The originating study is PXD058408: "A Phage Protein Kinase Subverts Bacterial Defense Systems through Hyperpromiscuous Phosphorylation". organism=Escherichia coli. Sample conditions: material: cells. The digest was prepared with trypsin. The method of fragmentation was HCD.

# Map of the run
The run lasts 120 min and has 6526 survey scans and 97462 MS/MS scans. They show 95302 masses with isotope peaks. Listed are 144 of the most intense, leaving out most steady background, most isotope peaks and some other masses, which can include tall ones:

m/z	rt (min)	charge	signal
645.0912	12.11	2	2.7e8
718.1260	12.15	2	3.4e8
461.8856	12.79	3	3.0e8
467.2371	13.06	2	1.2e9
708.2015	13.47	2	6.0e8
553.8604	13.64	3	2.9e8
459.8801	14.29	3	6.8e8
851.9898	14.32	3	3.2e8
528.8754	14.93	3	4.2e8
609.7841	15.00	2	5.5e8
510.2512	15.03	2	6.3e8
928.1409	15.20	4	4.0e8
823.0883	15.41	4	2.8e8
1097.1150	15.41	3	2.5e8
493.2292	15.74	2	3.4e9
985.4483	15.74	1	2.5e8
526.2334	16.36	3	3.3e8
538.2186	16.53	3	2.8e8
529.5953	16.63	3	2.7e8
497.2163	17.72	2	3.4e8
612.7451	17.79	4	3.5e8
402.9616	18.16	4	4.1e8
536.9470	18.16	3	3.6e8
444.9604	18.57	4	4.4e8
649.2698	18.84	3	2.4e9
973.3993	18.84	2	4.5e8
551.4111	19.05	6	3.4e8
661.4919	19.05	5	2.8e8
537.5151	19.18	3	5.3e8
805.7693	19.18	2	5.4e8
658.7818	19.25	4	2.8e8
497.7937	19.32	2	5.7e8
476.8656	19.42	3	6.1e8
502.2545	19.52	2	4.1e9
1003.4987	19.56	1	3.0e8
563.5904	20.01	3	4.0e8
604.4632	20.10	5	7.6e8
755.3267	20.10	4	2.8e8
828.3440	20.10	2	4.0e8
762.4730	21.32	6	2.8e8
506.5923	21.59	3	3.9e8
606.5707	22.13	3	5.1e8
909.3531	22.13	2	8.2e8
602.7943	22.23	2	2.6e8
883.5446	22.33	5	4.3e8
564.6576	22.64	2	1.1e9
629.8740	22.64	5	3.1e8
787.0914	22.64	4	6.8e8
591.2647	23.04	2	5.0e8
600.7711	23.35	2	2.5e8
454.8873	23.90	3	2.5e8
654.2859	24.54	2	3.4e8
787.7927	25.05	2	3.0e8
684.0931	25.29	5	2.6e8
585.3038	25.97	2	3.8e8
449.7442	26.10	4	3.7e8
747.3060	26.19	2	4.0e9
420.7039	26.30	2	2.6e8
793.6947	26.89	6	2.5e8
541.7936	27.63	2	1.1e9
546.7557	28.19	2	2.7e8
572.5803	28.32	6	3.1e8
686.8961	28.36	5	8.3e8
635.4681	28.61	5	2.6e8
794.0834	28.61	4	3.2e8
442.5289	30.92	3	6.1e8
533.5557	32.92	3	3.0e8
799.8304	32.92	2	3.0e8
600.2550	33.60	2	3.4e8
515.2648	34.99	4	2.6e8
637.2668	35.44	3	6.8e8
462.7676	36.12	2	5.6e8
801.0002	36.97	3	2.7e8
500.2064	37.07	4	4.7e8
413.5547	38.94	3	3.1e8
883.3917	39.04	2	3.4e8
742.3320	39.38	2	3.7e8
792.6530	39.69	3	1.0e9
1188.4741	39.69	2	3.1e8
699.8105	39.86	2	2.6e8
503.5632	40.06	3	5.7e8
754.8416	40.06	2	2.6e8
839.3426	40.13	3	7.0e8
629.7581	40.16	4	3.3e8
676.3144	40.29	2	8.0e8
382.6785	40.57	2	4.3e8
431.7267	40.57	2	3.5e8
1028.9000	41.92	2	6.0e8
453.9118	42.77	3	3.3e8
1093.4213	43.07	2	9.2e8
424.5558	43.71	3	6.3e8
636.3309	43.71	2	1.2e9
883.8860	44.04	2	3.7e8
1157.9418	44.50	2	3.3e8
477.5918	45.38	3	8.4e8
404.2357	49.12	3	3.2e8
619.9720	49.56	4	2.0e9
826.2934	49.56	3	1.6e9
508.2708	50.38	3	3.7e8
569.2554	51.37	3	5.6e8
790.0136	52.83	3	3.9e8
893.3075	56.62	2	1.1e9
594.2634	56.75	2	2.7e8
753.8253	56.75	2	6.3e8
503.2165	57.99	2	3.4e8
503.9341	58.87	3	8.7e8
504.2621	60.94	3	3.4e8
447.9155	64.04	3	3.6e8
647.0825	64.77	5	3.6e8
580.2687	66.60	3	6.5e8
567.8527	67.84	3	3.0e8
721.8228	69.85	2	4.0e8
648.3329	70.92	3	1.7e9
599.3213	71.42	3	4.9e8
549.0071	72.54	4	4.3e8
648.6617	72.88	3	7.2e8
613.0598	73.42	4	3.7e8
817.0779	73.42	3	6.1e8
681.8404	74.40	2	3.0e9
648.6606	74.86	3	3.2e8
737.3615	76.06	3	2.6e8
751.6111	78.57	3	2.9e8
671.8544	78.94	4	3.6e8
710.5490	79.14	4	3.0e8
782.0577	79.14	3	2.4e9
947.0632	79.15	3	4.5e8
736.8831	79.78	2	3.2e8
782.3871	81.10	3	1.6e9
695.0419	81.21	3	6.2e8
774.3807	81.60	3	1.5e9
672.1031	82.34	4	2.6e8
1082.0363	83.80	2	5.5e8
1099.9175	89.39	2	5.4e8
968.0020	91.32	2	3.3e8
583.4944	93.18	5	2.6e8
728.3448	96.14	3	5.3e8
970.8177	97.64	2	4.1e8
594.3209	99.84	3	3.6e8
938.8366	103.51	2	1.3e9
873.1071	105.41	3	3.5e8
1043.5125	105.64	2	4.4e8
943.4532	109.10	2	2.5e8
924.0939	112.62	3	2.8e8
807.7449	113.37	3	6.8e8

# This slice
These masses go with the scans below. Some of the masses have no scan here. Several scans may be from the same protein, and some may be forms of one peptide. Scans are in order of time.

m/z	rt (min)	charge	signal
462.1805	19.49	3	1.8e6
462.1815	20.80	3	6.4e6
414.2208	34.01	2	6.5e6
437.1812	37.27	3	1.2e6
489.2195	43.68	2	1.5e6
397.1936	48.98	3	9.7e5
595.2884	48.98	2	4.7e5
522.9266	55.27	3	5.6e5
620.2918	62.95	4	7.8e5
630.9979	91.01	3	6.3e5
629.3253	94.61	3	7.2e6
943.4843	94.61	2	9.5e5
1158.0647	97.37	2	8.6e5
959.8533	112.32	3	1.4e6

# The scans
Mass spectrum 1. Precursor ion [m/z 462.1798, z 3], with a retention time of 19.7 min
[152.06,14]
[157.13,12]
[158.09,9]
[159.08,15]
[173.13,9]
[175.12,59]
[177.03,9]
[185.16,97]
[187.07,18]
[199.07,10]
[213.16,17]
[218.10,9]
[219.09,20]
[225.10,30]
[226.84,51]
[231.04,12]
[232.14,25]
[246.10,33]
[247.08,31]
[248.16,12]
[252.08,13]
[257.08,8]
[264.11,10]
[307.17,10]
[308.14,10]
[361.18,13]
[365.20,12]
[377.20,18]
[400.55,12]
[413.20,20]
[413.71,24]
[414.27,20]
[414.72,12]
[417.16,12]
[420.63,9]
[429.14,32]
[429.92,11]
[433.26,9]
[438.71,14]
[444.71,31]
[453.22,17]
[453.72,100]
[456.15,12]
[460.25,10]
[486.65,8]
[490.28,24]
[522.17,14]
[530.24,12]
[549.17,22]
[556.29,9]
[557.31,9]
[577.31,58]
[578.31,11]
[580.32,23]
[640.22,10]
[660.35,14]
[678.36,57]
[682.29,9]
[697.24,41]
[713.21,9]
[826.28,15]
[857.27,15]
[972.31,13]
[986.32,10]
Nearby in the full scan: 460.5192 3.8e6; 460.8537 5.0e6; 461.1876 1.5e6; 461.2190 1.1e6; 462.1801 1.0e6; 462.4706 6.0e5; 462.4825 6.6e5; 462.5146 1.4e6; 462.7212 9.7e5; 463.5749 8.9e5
Best candidate: VIADC[+57.0215]GC[+305.0682]EGR (0.75)
Peak labels:
* 158.09 = y1-NH3
* 175.12 = y1
* 185.16 = a2
* 213.16 = b2
* 232.14 = y2
* 361.18 = y3
* 826.28 = y5
* 986.32 = y6

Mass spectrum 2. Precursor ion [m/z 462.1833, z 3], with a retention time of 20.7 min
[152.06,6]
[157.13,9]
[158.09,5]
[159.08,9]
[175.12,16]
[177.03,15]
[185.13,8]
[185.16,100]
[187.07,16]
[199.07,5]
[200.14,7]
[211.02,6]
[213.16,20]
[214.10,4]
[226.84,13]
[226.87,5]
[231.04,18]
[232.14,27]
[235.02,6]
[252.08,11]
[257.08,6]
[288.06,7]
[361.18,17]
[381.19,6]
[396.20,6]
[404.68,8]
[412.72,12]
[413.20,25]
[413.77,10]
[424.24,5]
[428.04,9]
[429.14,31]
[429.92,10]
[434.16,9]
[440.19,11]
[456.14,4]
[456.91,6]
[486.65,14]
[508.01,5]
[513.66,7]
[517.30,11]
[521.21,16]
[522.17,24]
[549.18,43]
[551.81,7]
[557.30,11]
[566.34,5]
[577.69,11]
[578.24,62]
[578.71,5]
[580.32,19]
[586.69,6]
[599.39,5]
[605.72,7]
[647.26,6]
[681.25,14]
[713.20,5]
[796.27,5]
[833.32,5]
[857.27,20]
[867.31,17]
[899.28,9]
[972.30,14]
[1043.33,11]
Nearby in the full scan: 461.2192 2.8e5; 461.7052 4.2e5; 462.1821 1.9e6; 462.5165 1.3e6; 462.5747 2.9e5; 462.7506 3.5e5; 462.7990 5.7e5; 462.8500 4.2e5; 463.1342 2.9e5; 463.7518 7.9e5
Best candidate: no peptide assigned

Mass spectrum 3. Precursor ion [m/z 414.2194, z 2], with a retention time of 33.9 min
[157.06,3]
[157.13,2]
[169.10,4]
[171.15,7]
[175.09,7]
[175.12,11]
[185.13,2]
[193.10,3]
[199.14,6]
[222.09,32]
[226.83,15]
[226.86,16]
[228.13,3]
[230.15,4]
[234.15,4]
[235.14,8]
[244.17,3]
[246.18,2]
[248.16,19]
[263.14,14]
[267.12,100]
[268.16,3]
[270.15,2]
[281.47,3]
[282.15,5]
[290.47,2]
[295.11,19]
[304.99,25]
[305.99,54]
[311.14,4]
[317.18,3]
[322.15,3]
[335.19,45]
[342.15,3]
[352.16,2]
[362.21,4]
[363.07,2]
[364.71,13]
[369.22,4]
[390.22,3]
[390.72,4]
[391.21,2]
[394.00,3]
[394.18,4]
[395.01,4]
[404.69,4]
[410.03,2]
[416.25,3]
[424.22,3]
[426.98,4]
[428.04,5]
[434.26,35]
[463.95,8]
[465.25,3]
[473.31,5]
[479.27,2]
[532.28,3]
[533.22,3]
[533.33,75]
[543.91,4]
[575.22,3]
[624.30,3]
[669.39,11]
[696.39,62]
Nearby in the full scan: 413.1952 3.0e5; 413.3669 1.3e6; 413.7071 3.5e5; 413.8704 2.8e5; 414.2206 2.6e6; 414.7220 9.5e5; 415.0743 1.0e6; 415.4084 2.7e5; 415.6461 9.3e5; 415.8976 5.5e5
Best candidate: MYVVSTK (0.99)
Peak labels:
* 171.15 = internal VV-CO
* 199.14 = internal VV
* 230.15 = y2-H2O
* 235.14 = internal YV-CO
* 248.16 = y2
* 263.14 = internal YV
* 267.12 = a2
* 295.11 = b2
* 317.18 = y3-H2O
* 335.19 = y3
* 362.21 = internal YVV
* 394.18 = b3
* 416.25 = y4-H2O
* 434.26 = y4
* 533.33 = y5
* 696.39 = y6

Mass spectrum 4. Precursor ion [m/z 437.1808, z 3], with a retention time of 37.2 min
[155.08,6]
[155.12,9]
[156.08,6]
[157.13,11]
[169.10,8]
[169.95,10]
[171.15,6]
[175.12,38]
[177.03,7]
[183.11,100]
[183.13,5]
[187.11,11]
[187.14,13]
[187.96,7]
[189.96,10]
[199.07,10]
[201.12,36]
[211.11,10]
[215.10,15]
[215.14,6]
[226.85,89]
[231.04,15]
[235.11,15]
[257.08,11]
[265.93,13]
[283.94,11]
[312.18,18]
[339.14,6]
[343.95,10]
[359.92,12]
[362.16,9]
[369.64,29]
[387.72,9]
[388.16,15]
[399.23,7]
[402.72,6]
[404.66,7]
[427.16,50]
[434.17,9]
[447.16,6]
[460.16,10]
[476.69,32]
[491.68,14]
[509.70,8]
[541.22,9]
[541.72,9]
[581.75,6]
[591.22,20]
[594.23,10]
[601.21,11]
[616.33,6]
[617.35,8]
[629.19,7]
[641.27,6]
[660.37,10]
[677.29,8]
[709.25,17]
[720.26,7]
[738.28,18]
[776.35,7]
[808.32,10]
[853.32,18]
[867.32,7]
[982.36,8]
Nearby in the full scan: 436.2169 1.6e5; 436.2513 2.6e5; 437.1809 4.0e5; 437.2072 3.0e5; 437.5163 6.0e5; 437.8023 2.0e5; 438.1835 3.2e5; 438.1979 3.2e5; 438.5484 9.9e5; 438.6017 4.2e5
Best candidate: EVVDFC[+305.0682]HR (0.90)
Peak labels:
* 175.12 = y1
* 201.12 = a2
* 211.11 = b2-H2O
* 312.18 = y2
* 434.17 = y4++
* 491.68 = y5++
* 541.22 = y6++
* 541.72 = y6++ 13C
* 581.75 = y7-H2O++
* 720.26 = y3
* 867.32 = y4
* 982.36 = y5

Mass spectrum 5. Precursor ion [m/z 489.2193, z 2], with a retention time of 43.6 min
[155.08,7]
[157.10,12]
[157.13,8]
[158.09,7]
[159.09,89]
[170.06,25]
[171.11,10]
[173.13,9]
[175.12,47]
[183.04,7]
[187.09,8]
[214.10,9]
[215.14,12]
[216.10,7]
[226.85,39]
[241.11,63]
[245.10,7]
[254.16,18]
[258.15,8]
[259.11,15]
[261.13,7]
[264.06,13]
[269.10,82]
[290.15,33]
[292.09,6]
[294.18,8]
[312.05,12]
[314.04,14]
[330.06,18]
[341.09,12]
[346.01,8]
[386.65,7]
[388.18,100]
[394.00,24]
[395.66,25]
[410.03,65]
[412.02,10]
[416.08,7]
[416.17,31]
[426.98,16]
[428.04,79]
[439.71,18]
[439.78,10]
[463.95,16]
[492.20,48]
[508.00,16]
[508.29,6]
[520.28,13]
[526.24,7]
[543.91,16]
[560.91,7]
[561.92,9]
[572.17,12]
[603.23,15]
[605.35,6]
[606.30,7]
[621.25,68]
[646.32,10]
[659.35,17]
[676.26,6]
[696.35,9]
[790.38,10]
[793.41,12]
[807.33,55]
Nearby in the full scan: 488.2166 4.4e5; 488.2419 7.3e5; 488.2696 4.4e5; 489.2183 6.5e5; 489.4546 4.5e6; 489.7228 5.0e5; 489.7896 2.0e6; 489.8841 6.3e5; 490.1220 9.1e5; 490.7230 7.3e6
Best candidate: GLWESDDR (0.99)
Peak labels:
* 158.09 = y1-NH3
* 159.09 = immonium W
* 171.11 = b2
* 175.12 = y1
* 290.15 = y2
* 395.66 = y6-NH3++
* 492.20 = y4
* 603.23 = y5-H2O
* 621.25 = y5
* 807.33 = y6

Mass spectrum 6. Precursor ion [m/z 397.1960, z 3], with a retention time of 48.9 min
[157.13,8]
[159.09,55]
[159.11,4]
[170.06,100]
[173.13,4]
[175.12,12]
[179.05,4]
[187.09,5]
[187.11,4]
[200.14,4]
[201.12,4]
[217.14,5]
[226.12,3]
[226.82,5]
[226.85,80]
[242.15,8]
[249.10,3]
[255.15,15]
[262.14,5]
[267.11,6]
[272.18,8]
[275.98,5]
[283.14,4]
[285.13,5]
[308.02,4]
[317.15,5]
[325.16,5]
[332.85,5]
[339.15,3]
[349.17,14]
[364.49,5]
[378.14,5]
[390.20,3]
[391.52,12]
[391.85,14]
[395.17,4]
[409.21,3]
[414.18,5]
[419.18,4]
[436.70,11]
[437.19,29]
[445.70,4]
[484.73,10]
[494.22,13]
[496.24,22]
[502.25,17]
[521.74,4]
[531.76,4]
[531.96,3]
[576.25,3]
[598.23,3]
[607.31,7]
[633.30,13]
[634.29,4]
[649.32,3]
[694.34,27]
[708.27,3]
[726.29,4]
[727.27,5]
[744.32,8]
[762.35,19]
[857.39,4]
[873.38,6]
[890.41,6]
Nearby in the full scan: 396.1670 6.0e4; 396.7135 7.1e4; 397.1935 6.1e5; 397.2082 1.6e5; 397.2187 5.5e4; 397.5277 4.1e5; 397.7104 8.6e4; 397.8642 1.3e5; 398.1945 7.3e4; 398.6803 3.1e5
Best candidate: WLQEHFSDK (0.90)
Peak labels:
* 159.09 = immonium W
* 262.14 = y2
* 272.18 = a2
* 317.15 = y5++
* 339.15 = b5-NH3++
* 349.17 = y3
* 391.52 = precursor-NH3+++
* 391.85 = precursor-NH3+++ 13C
* 395.17 = internal QEH
* 414.18 = internal EHF
* 436.70 = y7-H2O++
* 437.19 = y7-NH3++
* 445.70 = y7++
* 496.24 = y4
* 502.25 = y8++
* 633.30 = y5
* 694.34 = b5
* 744.32 = y6-H2O
* 762.35 = y6
* 873.38 = y7-NH3
* 890.41 = y7

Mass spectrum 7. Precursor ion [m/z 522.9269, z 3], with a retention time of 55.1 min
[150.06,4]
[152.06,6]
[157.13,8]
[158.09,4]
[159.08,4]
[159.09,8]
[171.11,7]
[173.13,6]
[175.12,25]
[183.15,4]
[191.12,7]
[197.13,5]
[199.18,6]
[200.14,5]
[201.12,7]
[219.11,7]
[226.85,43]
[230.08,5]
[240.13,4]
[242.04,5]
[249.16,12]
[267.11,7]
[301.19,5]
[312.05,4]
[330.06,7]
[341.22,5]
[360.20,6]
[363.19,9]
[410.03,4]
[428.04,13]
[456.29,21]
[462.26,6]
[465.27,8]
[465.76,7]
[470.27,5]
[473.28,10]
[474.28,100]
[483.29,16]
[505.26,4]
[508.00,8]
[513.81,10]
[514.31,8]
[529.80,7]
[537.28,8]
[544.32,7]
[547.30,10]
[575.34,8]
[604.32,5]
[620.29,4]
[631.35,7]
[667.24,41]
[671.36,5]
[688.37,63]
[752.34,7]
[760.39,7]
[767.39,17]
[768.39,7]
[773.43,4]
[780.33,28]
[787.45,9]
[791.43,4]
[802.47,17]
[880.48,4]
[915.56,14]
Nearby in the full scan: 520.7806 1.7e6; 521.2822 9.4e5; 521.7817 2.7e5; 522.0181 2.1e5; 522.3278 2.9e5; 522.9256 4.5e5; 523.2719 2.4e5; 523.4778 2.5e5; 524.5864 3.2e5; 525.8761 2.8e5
Best candidate: DHGEGGNLVGSALQGR (0.99)
Peak labels:
* 158.09 = y1-NH3
* 175.12 = y1
* 360.20 = y3
* 473.28 = y4
* 544.32 = y5
* 631.35 = y6
* 667.24 = b7
* 671.36 = y7-NH3
* 688.37 = y7
* 780.33 = b8
* 787.45 = y8
Further peaks fit a co-eluting peptide: KLNLLVTDK [z=2] - y3 363.19, y4 462.26, y5 575.34, y7 802.47, y8 915.56

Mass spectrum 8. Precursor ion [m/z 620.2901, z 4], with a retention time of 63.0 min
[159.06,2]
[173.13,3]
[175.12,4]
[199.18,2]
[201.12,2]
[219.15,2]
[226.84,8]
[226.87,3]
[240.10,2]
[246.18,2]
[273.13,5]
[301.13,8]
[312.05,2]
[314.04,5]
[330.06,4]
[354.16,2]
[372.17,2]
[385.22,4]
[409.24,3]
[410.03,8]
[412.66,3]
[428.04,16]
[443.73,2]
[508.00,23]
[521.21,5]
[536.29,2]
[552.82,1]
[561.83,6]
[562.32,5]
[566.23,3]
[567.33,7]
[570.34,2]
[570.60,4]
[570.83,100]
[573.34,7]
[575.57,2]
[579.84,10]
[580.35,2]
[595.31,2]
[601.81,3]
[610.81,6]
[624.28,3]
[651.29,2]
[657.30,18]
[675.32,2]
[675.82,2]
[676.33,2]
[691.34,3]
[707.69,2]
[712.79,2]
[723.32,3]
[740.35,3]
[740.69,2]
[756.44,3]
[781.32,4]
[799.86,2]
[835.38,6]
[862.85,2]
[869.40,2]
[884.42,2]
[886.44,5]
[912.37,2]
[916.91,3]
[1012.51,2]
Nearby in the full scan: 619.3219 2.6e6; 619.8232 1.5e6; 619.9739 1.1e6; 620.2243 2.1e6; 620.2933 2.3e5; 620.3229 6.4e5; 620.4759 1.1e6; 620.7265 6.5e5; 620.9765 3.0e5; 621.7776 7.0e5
Best candidate: VFTEHQPDC[+57.0215]VMHLAAESHVDR (0.60)
Peak labels:
* 175.12 = y1
* 219.15 = a2
* 595.31 = y5-H2O
* 884.42 = y8

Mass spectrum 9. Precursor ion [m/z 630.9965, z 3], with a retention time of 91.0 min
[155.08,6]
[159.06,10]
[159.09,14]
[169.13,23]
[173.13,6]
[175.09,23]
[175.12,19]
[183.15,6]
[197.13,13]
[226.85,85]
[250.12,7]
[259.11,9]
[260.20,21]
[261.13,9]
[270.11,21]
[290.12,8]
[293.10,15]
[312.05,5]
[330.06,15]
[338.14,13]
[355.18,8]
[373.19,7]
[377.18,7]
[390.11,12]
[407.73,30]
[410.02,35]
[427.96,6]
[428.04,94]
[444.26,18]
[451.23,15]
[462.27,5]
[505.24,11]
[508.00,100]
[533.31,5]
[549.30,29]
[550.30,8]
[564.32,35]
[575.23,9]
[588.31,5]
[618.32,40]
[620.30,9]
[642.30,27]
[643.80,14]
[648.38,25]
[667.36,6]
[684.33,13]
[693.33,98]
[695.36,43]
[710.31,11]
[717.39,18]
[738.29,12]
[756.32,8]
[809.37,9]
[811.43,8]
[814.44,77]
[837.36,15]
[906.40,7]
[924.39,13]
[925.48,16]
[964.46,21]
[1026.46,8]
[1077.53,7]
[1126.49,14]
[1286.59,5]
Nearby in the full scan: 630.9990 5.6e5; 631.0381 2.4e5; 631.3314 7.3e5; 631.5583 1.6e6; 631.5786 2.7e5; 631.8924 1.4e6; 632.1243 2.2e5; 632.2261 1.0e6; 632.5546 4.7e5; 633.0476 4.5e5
Best candidate: AEHILMPGDIPVIQSDR (0.99)
Peak labels:
* 175.12 = y1
* 270.11 = internal PGD
* 338.14 = b3
* 377.18 = y3
* 407.73 = y7++
* 451.23 = b4
* 505.24 = y4
* 550.30 = y10++
* 564.32 = b5
* 618.32 = y5
* 667.36 = a6
* 695.36 = b6
* 717.39 = y6
* 814.44 = y7
* 964.46 = b9
* 1077.53 = b10

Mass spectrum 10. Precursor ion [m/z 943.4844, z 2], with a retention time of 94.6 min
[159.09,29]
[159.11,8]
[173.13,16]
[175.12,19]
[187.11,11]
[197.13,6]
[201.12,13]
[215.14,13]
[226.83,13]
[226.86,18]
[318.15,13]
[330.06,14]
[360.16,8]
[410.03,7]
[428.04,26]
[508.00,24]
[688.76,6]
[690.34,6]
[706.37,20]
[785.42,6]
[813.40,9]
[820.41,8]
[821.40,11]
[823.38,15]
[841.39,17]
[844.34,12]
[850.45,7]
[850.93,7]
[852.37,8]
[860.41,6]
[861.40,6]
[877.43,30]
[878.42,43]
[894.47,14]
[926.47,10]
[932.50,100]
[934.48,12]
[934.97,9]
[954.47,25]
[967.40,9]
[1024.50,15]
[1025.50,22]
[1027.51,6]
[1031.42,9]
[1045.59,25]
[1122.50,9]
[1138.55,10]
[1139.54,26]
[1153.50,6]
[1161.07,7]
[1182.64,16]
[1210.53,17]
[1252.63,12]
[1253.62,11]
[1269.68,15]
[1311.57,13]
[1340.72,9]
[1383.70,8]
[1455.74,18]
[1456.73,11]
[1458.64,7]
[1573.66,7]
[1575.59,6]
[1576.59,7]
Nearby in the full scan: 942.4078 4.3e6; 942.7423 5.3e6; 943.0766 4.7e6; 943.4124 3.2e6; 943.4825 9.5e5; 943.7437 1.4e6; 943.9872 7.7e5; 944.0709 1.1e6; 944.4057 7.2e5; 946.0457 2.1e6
Best candidate: SVMIDASHLPFAQNISR (0.99)
Peak labels:
* 159.11 = a2
* 175.12 = y1
* 187.11 = b2
* 318.15 = b3
* 360.16 = internal MID
* 690.34 = b13-H2O++
* 813.40 = a8
* 823.38 = b8-H2O
* 841.39 = b8
* 850.45 = y15++
* 932.50 = y8
* 934.48 = precursor-H2O++
* 934.97 = precursor-NH3++
* 954.47 = b9
* 1045.59 = y9
* 1182.64 = y10
* 1252.63 = y11-NH3
* 1269.68 = y11
* 1340.72 = y12
* 1455.74 = y13
Further peaks fit a co-eluting peptide: VTIDFTGSVDGEEFEGGK [z=2] - b2 201.12, b8 821.40, y8 852.37, y11 1153.50, y12 1210.53, y13 1311.57, y14 1458.64

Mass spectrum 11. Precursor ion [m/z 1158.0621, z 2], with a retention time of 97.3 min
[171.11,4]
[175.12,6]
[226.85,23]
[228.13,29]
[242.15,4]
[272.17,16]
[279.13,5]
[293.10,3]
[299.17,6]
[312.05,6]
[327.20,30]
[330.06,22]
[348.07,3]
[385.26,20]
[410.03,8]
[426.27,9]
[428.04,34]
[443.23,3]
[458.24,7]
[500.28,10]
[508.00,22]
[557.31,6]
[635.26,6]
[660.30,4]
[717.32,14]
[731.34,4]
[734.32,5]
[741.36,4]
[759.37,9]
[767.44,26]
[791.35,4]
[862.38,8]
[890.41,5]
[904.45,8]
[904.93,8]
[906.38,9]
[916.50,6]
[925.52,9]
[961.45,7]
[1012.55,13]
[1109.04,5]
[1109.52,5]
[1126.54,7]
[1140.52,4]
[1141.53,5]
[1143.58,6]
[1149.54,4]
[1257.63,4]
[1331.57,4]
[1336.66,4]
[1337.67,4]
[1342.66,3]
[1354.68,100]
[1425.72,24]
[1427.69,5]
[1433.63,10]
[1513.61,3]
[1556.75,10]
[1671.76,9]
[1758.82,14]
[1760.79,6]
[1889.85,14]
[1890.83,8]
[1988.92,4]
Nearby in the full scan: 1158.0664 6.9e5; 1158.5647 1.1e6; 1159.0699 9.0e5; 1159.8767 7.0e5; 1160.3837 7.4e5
Best candidate: VQVVMSDMAPNMSGTPAVDIPR (0.99)
Peak labels:
* 171.11 = internal AV
* 175.12 = y1
* 228.13 = b2
* 272.17 = y2
* 327.20 = b3
* 385.26 = y3
* 426.27 = b4
* 458.24 = internal QVVM
* 500.28 = y4
* 557.31 = b5
* 741.36 = b7-H2O
* 759.37 = b7
* 767.44 = y7
* 890.41 = b8
* 925.52 = y9
* 961.45 = b9
* 1012.55 = y10
* 1143.58 = y11
* 1149.54 = precursor-NH3++
* 1257.63 = y12
* 1336.66 = y13-H2O
* 1337.67 = y13-NH3
* 1354.68 = y13
* 1425.72 = y14
* 1556.75 = y15
* 1758.82 = y17
* 1889.85 = y18
* 1988.92 = y19

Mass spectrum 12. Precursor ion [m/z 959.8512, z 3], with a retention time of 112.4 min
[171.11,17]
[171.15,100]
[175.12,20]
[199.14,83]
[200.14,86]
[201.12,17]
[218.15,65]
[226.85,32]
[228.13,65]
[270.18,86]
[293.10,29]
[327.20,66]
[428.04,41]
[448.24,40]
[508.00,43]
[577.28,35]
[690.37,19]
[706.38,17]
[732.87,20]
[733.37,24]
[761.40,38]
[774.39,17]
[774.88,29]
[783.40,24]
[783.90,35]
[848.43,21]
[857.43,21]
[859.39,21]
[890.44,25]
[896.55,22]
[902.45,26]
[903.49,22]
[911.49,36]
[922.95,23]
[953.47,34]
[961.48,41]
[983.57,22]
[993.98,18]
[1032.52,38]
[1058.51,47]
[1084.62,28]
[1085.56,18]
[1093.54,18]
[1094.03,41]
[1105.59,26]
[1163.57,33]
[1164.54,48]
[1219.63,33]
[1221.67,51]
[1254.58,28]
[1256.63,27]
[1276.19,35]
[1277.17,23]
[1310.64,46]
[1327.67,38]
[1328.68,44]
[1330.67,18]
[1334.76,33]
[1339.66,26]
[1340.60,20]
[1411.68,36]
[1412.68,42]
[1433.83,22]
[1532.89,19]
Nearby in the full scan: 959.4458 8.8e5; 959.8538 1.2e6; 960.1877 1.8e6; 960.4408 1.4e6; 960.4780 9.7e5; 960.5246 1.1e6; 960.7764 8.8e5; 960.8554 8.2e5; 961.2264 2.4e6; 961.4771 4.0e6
Best candidate: NLVLDIDYNDAVVVIHTSPGAAQLIAR (0.90)
Peak labels:
* 175.12 = y1
* 200.14 = a2
* 228.13 = b2
* 270.18 = internal AVV
* 327.20 = b3
* 896.55 = y9
* 983.57 = y10
* 1084.62 = y11
* 1105.59 = y21++
* 1219.63 = y23++
* 1221.67 = y12
* 1276.19 = y24++
* 1327.67 = b12-H2O
* 1328.68 = b12-H2O 13C
* 1334.76 = y13
* 1433.83 = y14
* 1532.89 = y15

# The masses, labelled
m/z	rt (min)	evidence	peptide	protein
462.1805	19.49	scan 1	VIADC[+57.0215]GC[+305.0682]EGR (uncertain)	gatY, if the peptide is right
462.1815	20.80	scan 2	unknown	-
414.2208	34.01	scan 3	MYVVSTK	gatY
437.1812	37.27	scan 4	EVVDFC[+305.0682]HR	gatY
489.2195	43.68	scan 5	GLWESDDR	-
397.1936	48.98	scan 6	WLQEHFSDK	rlmE
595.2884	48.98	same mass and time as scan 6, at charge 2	WLQEHFSDK	rlmE
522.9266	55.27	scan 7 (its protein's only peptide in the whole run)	DHGEGGNLVGSALQGR	pyrE (rests on one peptide)
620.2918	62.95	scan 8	VFTEHQPDC[+57.0215]VMHLAAESHVDR (uncertain)	rffG, if the peptide is right
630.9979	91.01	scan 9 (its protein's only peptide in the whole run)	AEHILMPGDIPVIQSDR	lipB (rests on one peptide)
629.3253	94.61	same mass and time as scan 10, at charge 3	SVMIDASHLPFAQNISR	gatY
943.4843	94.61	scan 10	SVMIDASHLPFAQNISR	gatY
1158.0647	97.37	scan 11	VQVVMSDMAPNMSGTPAVDIPR	rlmE
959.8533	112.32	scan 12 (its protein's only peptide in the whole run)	NLVLDIDYNDAVVVIHTSPGAAQLIAR	argR (rests on one peptide)

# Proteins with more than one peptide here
- Scans 3, 4 and 10: 3 peptides of D-tagatose-1,6-bisphosphate aldolase subunit GatY (gatY, Q8X4R2). These scans cover residues 1-7, 100-116 and 119-126 of its 284 residues. Scan 1 may belong here too.
- Scans 6 and 11: 2 peptides of Ribosomal RNA large subunit methyltransferase E (rlmE, P0C0R8). These scans cover residues 13-21 and 118-139 of its 209 residues.